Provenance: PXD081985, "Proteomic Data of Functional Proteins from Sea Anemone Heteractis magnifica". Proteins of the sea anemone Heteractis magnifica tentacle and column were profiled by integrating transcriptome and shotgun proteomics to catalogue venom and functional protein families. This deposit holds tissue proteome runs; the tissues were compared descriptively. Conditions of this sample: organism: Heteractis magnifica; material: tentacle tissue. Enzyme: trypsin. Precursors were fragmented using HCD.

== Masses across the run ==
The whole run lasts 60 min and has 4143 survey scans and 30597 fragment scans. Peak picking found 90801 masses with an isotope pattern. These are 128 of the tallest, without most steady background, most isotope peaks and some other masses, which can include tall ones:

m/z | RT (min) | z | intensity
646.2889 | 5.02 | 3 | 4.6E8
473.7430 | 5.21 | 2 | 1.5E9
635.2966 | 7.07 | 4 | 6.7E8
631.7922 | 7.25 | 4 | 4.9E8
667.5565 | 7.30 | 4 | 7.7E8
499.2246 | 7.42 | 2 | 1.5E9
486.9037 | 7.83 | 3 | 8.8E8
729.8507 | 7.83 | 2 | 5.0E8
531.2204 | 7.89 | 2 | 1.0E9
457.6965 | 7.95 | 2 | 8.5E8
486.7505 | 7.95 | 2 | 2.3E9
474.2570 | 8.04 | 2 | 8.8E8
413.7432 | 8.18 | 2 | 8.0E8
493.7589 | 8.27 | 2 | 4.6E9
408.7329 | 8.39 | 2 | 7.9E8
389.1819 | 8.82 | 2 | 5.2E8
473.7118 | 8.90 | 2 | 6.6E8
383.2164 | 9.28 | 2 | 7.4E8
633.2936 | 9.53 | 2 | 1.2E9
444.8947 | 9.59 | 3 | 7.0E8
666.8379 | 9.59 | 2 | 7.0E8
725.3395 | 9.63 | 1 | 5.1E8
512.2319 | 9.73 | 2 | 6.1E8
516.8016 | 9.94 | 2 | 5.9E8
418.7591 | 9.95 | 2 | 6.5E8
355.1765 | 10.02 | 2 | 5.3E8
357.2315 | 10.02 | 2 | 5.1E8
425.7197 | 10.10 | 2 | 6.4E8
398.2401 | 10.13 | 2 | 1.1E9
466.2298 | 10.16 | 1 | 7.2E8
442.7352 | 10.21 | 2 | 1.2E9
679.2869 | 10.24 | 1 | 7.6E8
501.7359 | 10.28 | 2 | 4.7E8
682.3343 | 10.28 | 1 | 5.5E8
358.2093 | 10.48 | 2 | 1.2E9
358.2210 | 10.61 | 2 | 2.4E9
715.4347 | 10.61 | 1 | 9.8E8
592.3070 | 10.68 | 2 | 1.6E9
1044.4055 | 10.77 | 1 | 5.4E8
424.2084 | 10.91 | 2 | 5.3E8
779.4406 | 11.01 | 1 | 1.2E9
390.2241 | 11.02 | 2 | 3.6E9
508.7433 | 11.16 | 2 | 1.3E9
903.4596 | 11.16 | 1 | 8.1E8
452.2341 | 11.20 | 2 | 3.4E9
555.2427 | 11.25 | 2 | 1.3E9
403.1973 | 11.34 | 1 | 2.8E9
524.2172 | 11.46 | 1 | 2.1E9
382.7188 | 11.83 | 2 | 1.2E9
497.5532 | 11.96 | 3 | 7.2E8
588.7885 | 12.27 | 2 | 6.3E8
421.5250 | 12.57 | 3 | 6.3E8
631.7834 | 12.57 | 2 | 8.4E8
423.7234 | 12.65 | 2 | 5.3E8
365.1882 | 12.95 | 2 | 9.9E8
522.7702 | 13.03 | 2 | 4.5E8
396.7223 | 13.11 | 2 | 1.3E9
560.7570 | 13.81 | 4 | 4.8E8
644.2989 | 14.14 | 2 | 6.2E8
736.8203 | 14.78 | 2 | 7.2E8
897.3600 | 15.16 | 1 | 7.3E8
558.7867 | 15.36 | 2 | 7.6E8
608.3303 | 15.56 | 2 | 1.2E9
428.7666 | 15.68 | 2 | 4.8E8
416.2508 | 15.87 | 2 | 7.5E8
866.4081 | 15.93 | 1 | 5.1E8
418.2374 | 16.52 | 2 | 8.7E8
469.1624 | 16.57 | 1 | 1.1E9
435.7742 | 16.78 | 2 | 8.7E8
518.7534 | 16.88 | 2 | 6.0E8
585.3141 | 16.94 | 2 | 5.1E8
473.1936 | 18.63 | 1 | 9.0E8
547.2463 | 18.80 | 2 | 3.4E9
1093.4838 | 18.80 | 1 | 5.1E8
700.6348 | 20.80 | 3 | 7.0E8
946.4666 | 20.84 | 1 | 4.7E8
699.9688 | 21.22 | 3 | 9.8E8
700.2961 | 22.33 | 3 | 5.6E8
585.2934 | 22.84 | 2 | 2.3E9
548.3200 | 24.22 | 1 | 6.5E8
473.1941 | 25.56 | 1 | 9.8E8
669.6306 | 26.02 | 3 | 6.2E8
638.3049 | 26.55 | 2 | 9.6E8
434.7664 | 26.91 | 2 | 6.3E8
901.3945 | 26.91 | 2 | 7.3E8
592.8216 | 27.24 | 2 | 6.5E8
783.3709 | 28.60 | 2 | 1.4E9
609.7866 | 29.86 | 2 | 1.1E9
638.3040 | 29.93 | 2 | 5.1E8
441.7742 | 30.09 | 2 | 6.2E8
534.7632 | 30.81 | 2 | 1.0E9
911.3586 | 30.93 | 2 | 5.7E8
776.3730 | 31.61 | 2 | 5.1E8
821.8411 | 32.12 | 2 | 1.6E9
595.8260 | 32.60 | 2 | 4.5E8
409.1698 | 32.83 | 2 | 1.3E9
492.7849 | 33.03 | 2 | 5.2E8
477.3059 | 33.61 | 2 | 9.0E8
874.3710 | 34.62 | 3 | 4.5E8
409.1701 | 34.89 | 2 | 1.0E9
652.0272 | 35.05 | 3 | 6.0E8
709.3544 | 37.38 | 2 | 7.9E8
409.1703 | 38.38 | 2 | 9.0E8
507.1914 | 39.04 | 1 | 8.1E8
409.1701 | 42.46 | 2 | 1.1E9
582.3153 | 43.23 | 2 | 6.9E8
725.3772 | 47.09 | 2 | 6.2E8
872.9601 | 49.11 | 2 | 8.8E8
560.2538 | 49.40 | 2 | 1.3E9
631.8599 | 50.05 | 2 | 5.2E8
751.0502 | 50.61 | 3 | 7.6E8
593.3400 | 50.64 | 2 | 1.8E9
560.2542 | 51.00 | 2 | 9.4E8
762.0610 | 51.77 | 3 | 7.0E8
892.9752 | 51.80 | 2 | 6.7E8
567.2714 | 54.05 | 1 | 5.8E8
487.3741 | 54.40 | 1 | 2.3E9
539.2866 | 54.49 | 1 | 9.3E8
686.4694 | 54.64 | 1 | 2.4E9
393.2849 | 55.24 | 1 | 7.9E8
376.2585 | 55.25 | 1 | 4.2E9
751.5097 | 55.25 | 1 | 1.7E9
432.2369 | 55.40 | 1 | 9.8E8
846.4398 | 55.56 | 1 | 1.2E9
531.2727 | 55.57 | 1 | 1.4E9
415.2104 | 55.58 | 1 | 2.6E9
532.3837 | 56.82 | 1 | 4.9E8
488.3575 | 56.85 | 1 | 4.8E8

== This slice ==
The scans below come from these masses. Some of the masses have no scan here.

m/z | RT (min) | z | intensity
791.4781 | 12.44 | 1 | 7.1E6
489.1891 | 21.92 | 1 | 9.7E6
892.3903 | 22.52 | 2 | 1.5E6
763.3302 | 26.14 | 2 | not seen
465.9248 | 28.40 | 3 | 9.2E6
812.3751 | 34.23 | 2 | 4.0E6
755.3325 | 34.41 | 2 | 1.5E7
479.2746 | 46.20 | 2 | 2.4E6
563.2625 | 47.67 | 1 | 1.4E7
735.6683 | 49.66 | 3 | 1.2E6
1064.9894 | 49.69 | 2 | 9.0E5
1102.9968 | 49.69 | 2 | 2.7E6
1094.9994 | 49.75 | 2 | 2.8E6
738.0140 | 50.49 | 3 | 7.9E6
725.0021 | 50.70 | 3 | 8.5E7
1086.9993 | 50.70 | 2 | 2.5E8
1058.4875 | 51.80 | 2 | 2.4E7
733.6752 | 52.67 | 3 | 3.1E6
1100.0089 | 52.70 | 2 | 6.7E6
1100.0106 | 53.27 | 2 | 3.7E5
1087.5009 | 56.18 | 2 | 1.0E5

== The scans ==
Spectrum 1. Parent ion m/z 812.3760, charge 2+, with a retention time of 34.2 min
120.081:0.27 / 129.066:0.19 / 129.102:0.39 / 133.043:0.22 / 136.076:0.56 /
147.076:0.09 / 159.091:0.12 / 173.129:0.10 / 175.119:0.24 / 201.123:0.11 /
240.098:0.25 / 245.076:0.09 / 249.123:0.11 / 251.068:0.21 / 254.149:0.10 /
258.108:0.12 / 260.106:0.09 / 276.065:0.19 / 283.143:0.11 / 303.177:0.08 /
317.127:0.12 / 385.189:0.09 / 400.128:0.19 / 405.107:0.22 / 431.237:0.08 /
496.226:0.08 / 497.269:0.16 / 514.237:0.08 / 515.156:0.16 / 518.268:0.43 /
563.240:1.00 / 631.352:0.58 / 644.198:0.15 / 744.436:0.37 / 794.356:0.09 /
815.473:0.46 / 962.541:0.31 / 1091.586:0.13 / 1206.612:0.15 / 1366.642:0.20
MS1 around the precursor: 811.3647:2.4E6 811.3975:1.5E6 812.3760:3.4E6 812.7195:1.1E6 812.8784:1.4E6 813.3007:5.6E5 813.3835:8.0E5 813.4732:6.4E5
Annotated peaks:
175.119,y_1
303.177,y_2
431.237,y_3
518.268,y_4
631.352,y_5
744.436,y_6
815.473,y_7
962.541,y_8
1091.586,y_9
1206.612,y_10
1366.642,y_11
258.108,b_2
240.098,b_2-H2O
400.128,b_3-H2O
515.156,b_4-H2O
644.198,b_5-H2O
173.129,internal-LS-CO
201.123,internal-LS
245.076,internal-DE
276.065,internal-C(+57.02)D
405.107,internal-C(+57.02)DE
120.081,Imm-F
133.043,Imm-C(cam)
Hits:
* EQC(+57.02)DEFALLSQQR (prob. 99%)

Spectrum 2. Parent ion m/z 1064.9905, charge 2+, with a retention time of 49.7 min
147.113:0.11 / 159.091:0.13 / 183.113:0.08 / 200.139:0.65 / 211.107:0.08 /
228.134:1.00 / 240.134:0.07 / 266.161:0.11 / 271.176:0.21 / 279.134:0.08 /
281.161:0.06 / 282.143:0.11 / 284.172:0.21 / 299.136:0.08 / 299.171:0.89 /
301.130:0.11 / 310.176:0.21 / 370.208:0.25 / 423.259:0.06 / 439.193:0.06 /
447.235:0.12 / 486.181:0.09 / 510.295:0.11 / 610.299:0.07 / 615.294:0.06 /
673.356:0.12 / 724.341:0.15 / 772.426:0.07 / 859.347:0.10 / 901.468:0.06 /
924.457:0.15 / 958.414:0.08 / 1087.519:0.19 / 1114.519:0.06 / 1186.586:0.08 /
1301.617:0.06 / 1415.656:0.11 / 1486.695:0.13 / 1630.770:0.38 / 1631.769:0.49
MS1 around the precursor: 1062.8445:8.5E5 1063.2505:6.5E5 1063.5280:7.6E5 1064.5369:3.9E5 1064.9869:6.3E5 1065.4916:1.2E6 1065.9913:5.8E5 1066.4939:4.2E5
Annotated peaks:
147.113,y_1
284.172,y_2
447.235,y_3
610.299,y_4
724.341,y_5
924.457,y_7
1087.519,y_8
1186.586,y_9
1301.617,y_10
1415.656,y_11
1486.695,y_12
266.161,y_2-H2O
439.193,b_6-H2O
228.134,internal-GLG
301.130,internal-GGW
159.091,Imm-W
Hits:
* DGLGGGWANDVYSINYYHK (prob. 99%)

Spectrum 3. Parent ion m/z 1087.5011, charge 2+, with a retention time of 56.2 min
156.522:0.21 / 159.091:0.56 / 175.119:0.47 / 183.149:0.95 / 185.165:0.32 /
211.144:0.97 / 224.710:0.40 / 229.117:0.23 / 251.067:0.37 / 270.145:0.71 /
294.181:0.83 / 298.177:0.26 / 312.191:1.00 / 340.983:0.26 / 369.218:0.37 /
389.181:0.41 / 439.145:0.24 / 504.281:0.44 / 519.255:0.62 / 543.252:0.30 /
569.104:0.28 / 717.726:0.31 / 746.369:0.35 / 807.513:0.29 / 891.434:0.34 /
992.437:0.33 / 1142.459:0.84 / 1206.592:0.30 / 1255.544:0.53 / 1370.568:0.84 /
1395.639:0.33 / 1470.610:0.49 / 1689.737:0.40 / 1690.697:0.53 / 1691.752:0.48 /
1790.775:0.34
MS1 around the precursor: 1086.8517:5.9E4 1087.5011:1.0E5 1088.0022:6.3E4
Annotated peaks:
519.255,y_4
1142.459,y_9
1255.544,y_10
1370.568,y_11
1689.737,y_14
1790.775,y_15
270.145,b_3
992.437,y_17-NH3++
294.181,internal-PLT-H2O
312.191,internal-PLT
159.091,Imm-W
Hits:
* TAPLTGYVDLGYC(+57.02)NEGWEK as its M+1 isotope (prob. 90%)

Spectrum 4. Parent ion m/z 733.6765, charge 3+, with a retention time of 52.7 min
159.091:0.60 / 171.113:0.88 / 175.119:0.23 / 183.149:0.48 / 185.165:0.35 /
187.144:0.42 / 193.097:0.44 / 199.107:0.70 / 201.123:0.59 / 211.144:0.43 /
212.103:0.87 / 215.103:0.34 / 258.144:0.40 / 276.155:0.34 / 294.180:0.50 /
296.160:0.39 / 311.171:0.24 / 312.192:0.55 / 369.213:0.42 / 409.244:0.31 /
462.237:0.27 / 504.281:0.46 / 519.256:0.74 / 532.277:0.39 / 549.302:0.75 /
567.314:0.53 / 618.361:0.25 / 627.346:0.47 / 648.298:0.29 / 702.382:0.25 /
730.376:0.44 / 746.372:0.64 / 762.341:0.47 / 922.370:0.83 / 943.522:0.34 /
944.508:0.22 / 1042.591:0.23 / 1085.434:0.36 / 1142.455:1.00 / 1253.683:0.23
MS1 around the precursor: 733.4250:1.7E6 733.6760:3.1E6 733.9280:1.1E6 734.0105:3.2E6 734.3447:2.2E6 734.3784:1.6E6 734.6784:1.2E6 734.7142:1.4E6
Annotated peaks:
276.155,y_2
462.237,y_3
519.256,y_4
648.298,y_5
762.341,y_6
922.370,y_7
1085.434,y_8
1142.455,y_9
199.107,b_2
296.160,b_3
409.244,b_4
567.314,b_6
730.376,b_7
258.144,y_2-H2O
549.302,b_6-H2O
171.113,a_2
702.382,a_7
183.149,internal-PL-CO
211.144,internal-PL
215.103,internal-VD
294.180,internal-PLT-H2O
312.192,internal-PLT
369.213,internal-PLTG
532.277,internal-PLTGY
159.091,Imm-W
Hits:
* (+26.02)-TAPLTGYVDLGYC(+57.02)NEGWEK (prob. 90%)

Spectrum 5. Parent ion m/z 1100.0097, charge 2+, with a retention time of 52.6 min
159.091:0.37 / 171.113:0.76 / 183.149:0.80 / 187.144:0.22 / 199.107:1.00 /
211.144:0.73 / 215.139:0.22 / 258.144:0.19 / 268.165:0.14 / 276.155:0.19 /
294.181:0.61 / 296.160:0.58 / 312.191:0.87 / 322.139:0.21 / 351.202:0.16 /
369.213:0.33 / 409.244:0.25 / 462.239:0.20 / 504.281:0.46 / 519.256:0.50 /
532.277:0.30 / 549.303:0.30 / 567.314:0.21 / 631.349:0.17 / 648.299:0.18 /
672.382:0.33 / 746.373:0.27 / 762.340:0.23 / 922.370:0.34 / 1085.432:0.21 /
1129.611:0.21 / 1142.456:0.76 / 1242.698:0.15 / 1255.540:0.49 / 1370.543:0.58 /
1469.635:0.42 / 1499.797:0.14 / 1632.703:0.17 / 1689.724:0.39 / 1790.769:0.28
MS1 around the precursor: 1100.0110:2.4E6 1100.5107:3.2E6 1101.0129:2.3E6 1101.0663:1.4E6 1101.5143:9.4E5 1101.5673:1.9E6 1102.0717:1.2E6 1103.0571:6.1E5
The same neutral mass as scan 4, in a different charge state and at about the same time. The peaks in common include scan 4's y_2, y_3, y_4, y_5, y_6, y_7, y_8 and y_9.
Annotated peaks:
276.155,y_2
462.239,y_3
519.256,y_4
648.299,y_5
762.340,y_6
922.370,y_7
1085.432,y_8
1142.456,y_9
1255.540,y_10
1469.635,y_12
1632.703,y_13
1689.724,y_14
1790.769,y_15
199.107,b_2
296.160,b_3
409.244,b_4
567.314,b_6
258.144,y_2-H2O
549.303,b_6-H2O
171.113,a_2
268.165,a_3
183.149,internal-PL-CO
187.144,internal-LT-CO
211.144,internal-PL
215.139,internal-LT
294.181,internal-PLT-H2O
312.191,internal-PLT
322.139,internal-TGY
369.213,internal-PLTG
532.277,internal-PLTGY
631.349,internal-PLTGYV
159.091,Imm-W
Hits:
* (+26.02)-TAPLTGYVDLGYC(+57.02)NEGWEK (prob. 85%)

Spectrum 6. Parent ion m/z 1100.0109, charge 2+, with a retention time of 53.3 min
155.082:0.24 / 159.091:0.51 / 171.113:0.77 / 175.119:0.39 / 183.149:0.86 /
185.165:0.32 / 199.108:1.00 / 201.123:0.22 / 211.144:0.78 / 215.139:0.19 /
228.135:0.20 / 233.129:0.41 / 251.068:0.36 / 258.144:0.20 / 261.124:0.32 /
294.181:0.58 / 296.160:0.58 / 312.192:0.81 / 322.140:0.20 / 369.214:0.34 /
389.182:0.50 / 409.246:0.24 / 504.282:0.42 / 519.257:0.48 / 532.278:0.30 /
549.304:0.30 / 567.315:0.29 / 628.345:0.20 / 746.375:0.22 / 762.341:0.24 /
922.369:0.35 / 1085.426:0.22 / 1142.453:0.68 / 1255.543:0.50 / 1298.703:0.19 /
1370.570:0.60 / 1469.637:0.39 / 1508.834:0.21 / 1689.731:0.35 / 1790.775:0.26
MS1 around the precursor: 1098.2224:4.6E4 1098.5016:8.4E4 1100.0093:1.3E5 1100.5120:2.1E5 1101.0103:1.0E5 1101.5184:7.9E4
The same neutral mass as scan 4, at another charge. The peaks in common include that scan's b_3, b_4, b_6, y_4, y_6, y_7, y_8 and y_9.
Annotated peaks:
519.257,y_4
762.341,y_6
922.369,y_7
1085.426,y_8
1142.453,y_9
1255.543,y_10
1370.570,y_11
1469.637,y_12
1689.731,y_14
1790.775,y_15
199.108,b_2
296.160,b_3
409.246,b_4
567.315,b_6
258.144,y_2-H2O
549.304,b_6-H2O
171.113,a_2
183.149,internal-PL-CO
211.144,internal-PL
215.139,internal-LT
294.181,internal-PLT-H2O
312.192,internal-PLT
322.140,internal-TGY
369.214,internal-PLTG
532.278,internal-PLTGY
159.091,Imm-W
Hits:
* (+26.02)-TAPLTGYVDLGYC(+57.02)NEGWEK (prob. 80%)

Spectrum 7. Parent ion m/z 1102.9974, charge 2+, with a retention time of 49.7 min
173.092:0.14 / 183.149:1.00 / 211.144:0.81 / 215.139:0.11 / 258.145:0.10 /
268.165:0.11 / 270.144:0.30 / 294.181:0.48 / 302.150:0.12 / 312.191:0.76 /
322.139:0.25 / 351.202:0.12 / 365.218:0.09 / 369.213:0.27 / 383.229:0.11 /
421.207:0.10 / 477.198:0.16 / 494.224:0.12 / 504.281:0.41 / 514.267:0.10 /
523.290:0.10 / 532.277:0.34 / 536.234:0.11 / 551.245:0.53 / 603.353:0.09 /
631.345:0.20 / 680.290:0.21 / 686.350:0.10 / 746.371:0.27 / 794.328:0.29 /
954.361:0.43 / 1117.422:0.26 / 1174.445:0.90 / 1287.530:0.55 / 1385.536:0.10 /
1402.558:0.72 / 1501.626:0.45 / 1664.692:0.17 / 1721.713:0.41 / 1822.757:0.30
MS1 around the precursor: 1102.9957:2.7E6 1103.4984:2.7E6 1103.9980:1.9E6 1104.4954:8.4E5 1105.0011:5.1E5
Annotated peaks:
494.224,y_3
551.245,y_4
680.290,y_5
794.328,y_6
954.361,y_7
1117.422,y_8
1174.445,y_9
1287.530,y_10
1402.558,y_11
1501.626,y_12
1664.692,y_13
1721.713,y_14
1822.757,y_15
173.092,b_2
270.144,b_3
383.229,b_4
258.145,y_2-H2O
477.198,y_3-NH3
1385.536,y_11-NH3
365.218,b_4-H2O
523.290,b_6-H2O
686.350,b_7-H2O
183.149,internal-PL-CO
211.144,internal-PL
215.139,internal-LT
294.181,internal-PLT-H2O
312.191,internal-PLT
322.139,internal-TGY
369.213,internal-PLTG
421.207,internal-TGYV
532.277,internal-PLTGY
631.345,internal-PLTGYV
Hits:
* TAPLTGYVDLGYC(+57.02)NEGW(+31.99)EK (prob. 90%)

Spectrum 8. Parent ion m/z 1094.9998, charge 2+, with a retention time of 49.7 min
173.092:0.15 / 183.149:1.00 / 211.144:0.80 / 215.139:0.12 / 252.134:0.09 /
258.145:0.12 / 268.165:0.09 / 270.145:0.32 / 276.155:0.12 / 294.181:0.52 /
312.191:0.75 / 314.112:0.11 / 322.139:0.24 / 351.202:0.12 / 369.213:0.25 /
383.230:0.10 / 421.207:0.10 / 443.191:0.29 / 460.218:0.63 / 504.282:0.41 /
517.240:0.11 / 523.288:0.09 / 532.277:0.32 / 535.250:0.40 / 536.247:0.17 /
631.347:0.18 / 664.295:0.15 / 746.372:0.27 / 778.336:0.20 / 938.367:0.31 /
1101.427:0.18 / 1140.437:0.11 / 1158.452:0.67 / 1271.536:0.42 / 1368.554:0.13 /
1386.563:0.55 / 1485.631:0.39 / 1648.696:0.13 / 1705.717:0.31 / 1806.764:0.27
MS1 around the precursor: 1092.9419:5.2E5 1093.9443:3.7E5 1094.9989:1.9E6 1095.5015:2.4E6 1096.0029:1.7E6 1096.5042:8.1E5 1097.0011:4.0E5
Relative to scan 7, the neutral mass is about 16.00 Da lighter. Shared peaks include scan 7's b_2, b_3 and b_4. Moved by the same mass: that scan's y_4 to 535.250, y_5 to 664.295, y_6 to 778.336, y_7 to 938.367, y_8 to 1101.427.
Annotated peaks:
276.155,y_2
535.250,y_4
664.295,y_5
778.336,y_6
938.367,y_7
1101.427,y_8
1158.452,y_9
1271.536,y_10
1386.563,y_11
1485.631,y_12
1648.696,y_13
1705.717,y_14
1806.764,y_15
173.092,b_2
270.145,b_3
383.230,b_4
258.145,y_2-H2O
460.218,y_3-H2O
517.240,y_4-H2O
1140.437,y_9-H2O
1368.554,y_11-H2O
252.134,b_3-H2O
523.288,b_6-H2O
183.149,internal-PL-CO
211.144,internal-PL
215.139,internal-LT
294.181,internal-PLT-H2O
312.191,internal-PLT
322.139,internal-TGY
369.213,internal-PLTG
421.207,internal-TGYV
532.277,internal-PLTGY
631.347,internal-PLTGYV
Hits:
* TAPLTGYVDLGYC(+57.02)NEGW(+15.99)EK (prob. 75%)

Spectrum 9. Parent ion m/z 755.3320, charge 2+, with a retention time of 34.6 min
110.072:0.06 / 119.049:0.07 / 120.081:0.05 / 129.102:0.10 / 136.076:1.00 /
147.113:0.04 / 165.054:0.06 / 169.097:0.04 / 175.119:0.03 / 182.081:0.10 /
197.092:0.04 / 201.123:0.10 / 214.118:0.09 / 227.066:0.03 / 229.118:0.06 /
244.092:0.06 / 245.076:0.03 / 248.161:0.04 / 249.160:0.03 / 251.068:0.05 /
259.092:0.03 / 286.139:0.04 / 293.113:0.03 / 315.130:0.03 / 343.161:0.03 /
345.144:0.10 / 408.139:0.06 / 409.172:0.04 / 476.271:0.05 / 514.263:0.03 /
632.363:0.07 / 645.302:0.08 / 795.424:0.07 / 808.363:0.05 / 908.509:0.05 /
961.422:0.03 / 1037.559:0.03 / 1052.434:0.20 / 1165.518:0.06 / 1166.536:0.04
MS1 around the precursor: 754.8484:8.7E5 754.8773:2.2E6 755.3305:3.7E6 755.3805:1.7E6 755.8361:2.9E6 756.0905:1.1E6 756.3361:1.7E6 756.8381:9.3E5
Annotated peaks:
182.081,y_1
345.144,y_2
514.263,b_5
645.302,b_6
808.363,b_7
1052.434,b_9
1165.518,b_10
201.123,internal-DL-CO
227.066,internal-ED-H2O
229.118,internal-DL
244.092,internal-DQ
245.076,internal-ED
293.113,internal-YE
315.130,internal-ADQ
408.139,internal-YED
136.076,Imm-Y
Hits:
* KADQAMYEDLYY (prob. 99%)

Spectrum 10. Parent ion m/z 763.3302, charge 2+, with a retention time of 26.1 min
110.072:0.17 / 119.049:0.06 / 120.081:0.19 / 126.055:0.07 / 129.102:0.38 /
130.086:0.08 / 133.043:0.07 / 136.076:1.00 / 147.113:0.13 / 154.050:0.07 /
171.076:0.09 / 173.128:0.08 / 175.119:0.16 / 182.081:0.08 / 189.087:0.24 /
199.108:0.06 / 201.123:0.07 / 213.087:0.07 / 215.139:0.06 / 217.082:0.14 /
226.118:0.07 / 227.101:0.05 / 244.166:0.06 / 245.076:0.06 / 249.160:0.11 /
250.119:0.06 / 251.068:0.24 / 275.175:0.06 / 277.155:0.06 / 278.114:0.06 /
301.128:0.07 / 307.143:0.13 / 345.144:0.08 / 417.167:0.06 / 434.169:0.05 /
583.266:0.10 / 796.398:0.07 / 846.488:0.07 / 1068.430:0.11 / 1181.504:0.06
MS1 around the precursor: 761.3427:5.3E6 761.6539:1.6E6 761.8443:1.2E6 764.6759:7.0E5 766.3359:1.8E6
Against scan 9, this peptide measures about 16.00 Da heavier. Recurring here: that scan's y_1 and y_2. Shifted by that mass: scan 9's b_9 to 1068.430, b_10 to 1181.504.
Annotated peaks:
182.081,y_1
345.144,y_2
1068.430,b_9
1181.504,b_10
136.076,Imm-Y
Hits:
* KADQAM(+15.99)YEDLYY (prob. 60%)

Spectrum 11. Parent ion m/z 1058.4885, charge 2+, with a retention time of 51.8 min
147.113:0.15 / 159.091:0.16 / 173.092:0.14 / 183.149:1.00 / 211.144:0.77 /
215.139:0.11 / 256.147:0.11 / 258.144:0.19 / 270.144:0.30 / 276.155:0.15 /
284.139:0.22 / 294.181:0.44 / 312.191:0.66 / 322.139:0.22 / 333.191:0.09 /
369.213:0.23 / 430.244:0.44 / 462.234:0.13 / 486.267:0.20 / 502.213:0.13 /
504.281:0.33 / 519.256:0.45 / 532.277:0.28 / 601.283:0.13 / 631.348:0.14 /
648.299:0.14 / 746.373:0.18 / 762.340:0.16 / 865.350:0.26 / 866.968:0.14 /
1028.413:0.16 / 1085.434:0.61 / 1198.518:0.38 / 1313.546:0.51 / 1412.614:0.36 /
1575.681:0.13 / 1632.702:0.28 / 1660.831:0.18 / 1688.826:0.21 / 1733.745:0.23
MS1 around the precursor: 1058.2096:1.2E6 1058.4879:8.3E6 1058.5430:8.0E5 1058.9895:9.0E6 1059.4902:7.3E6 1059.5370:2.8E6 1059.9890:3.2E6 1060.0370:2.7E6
Relative to scan 5, this peptide measures about 83.04 Da lighter. Shared peaks include scan 5's y_2, y_3, y_4, y_5 and y_6.
Annotated peaks:
147.113,y_1
276.155,y_2
462.234,y_3
519.256,y_4
648.299,y_5
762.340,y_6
865.350,y_7
1028.413,y_8
1085.434,y_9
1198.518,y_10
1313.546,y_11
1412.614,y_12
1575.681,y_13
1632.702,y_14
1733.745,y_15
173.092,b_2
270.144,b_3
258.144,y_2-H2O
183.149,internal-PL-CO
211.144,internal-PL
215.139,internal-LT
294.181,internal-PLT-H2O
312.191,internal-PLT
322.139,internal-TGY
369.213,internal-PLTG
532.277,internal-PLTGY
631.348,internal-PLTGYV
159.091,Imm-W
Hits:
* TAPLTGYVDLGYCNEGWEK (prob. 99%)

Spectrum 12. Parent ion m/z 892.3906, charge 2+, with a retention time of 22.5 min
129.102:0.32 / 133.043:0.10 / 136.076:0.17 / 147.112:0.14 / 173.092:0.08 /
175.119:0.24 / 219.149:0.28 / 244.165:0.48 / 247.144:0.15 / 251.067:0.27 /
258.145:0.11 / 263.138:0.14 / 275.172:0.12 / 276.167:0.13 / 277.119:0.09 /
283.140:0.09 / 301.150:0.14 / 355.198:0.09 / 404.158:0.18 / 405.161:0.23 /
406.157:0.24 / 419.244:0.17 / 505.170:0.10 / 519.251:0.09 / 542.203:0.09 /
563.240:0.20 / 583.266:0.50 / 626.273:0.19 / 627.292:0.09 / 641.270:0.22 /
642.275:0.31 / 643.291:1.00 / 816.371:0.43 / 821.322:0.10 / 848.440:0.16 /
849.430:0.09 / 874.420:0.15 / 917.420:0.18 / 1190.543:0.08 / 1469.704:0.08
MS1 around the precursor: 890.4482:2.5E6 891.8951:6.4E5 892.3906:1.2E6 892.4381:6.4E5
Annotated peaks:
147.112,y_1
275.172,y_2
816.371,y_7
917.420,y_8
1190.543,y_10
247.144,b_2
129.102,y_1-H2O
258.145,y_2-NH3
219.149,a_2
133.043,Imm-C(cam)
Hits:
* VFEGC(+57.02)C(+57.02)LTPEEADQK as its M+1 isotope (prob. 90%)

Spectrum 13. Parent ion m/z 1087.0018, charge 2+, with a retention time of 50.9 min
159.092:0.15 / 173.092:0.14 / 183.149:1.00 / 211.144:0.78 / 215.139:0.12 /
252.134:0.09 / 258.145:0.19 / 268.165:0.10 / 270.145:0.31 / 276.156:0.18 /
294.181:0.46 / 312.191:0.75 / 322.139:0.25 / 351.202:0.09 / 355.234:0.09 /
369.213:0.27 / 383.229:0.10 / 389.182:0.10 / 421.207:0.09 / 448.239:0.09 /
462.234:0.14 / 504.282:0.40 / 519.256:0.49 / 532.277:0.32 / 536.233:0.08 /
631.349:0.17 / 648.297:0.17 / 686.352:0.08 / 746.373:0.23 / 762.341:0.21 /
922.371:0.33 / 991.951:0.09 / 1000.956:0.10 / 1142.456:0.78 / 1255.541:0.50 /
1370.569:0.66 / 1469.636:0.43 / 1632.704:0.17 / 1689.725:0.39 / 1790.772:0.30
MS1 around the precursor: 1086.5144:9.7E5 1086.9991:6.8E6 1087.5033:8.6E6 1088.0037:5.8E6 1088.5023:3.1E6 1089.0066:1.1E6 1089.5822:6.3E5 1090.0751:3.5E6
Relative to scan 11, this peptide measures about 57.03 Da heavier. The peaks in common include that scan's b_2, b_3, y_2, y_3, y_4, y_5 and y_6. Shifted by that mass: scan 11's y_7 to 922.371, y_9 to 1142.456, y_10 to 1255.541, y_11 to 1370.569, y_12 to 1469.636.
Annotated peaks:
276.156,y_2
462.234,y_3
519.256,y_4
648.297,y_5
762.341,y_6
922.371,y_7
1142.456,y_9
1255.541,y_10
1370.569,y_11
1469.636,y_12
1632.704,y_13
1689.725,y_14
1790.772,y_15
1000.956,y_17++
173.092,b_2
270.145,b_3
383.229,b_4
258.145,y_2-H2O
991.951,y_17-H2O++
252.134,b_3-H2O
686.352,b_7-H2O
355.234,a_4
183.149,internal-PL-CO
211.144,internal-PL
215.139,internal-LT
294.181,internal-PLT-H2O
312.191,internal-PLT
322.139,internal-TGY
369.213,internal-PLTG
421.207,internal-TGYV
532.277,internal-PLTGY
631.349,internal-PLTGYV
159.092,Imm-W
Hits:
* TAPLTGYVDLGYC(+57.02)NEGWEK (prob. 99%)

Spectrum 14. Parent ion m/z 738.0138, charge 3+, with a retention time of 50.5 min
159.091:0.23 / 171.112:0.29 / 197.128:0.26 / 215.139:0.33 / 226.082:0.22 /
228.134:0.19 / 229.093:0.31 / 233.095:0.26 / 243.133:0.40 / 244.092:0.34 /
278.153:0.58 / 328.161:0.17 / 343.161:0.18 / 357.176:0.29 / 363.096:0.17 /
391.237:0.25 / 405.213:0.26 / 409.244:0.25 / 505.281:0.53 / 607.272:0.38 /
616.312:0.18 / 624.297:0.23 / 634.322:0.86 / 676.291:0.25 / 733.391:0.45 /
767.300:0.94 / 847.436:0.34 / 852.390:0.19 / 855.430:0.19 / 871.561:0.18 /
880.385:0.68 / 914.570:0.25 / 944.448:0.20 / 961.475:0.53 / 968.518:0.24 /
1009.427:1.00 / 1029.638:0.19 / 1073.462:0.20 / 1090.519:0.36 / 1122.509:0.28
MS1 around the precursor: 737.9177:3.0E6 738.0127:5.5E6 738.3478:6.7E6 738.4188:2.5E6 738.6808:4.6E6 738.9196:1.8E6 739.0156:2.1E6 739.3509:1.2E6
Annotated peaks:
278.153,y_2
391.237,y_3
505.281,y_4
634.322,y_5
733.391,y_6
847.436,y_7
961.475,y_8
1090.519,y_9
405.213,b_3
607.272,b_5
767.300,b_6
880.385,b_7
1009.427,b_8
1122.509,b_9
616.312,y_5-H2O
944.448,y_8-NH3
852.390,y_14-NH3++
215.139,internal-IE-CO
226.082,internal-EN-H2O
228.134,internal-NL
229.093,internal-NN
243.133,internal-IE
244.092,internal-EN
328.161,internal-NNV
343.161,internal-NVE
357.176,internal-LEN
363.096,internal-SDC(+57.02)
Hits:
* KFESDC(+57.02)IELENNVENLMK (prob. 99%)

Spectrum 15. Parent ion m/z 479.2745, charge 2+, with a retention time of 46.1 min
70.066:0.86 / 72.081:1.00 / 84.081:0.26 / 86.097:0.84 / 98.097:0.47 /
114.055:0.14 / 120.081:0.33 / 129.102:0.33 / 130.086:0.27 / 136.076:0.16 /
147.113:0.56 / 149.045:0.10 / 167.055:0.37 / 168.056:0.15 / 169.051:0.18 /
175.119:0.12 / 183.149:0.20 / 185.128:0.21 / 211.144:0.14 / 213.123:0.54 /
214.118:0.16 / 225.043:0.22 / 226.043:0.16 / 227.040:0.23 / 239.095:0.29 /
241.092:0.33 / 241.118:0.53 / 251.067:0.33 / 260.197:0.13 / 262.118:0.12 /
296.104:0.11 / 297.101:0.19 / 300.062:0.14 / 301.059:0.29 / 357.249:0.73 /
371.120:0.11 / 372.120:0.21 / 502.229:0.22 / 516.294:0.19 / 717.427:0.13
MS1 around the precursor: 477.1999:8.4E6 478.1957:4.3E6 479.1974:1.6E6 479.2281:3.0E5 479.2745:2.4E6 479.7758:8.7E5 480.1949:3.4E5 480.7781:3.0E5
Annotated peaks:
147.113,y_1
260.197,y_2
357.249,y_3
717.427,y_6
241.118,b_2
502.229,b_4
129.102,y_1-H2O
130.086,y_1-NH3
98.097,a_1
213.123,a_2
183.149,internal-PL-CO
211.144,internal-PL
214.118,internal-NV
262.118,internal-FN
70.066,Imm-P
72.081,Imm-V
84.081,Imm-K-NH3
86.097,Imm-L/I
120.081,Imm-F
Hits:
* (+26.02)-VDFNVPLK (prob. 90%)

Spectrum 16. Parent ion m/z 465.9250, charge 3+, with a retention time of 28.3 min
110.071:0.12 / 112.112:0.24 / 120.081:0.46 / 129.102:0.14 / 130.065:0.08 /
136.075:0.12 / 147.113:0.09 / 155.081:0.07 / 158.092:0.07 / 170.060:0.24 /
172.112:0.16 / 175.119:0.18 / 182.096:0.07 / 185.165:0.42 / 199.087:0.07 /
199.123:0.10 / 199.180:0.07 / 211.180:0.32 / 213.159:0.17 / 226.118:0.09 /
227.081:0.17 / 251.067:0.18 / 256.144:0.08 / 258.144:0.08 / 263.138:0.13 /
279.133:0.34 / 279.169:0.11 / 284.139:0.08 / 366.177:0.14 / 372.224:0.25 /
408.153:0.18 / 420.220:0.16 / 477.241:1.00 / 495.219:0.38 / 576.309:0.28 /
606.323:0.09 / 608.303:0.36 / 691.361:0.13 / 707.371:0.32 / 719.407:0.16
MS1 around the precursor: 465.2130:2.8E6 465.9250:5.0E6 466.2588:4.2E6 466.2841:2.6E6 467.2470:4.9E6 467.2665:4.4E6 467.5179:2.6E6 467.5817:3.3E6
Annotated peaks:
175.119,y_1
420.220,y_4
477.241,y_5
576.309,y_6
495.219,b_4
608.303,b_5
707.371,b_6
158.092,y_1-NH3
366.177,internal-IHD
110.071,Imm-H
Hits:
* EIHDIVLVGGSTR (prob. 99%)

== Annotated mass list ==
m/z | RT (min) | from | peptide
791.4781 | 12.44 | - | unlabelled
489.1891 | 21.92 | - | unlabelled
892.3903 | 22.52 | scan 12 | VFEGC(+57.02)C(+57.02)LTPEEADQK as its M+1 isotope
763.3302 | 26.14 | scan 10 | KADQAM(+15.99)YEDLYY (uncertain)
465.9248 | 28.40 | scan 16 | EIHDIVLVGGSTR
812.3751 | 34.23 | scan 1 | EQC(+57.02)DEFALLSQQR
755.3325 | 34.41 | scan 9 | KADQAMYEDLYY
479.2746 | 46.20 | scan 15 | (+26.02)-VDFNVPLK
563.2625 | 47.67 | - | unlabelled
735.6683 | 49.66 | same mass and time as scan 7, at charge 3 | TAPLTGYVDLGYC(+57.02)NEGW(+31.99)EK
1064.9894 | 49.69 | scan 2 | DGLGGGWANDVYSINYYHK
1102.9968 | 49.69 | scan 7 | TAPLTGYVDLGYC(+57.02)NEGW(+31.99)EK
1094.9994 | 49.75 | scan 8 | TAPLTGYVDLGYC(+57.02)NEGW(+15.99)EK (uncertain)
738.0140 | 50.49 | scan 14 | KFESDC(+57.02)IELENNVENLMK
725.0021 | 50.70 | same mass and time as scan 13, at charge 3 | TAPLTGYVDLGYC(+57.02)NEGWEK
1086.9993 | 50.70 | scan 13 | TAPLTGYVDLGYC(+57.02)NEGWEK
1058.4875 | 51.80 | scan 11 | TAPLTGYVDLGYCNEGWEK
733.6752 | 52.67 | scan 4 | (+26.02)-TAPLTGYVDLGYC(+57.02)NEGWEK
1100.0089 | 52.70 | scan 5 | (+26.02)-TAPLTGYVDLGYC(+57.02)NEGWEK
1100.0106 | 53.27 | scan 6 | (+26.02)-TAPLTGYVDLGYC(+57.02)NEGWEK (uncertain)
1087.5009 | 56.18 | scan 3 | TAPLTGYVDLGYC(+57.02)NEGWEK as its M+1 isotope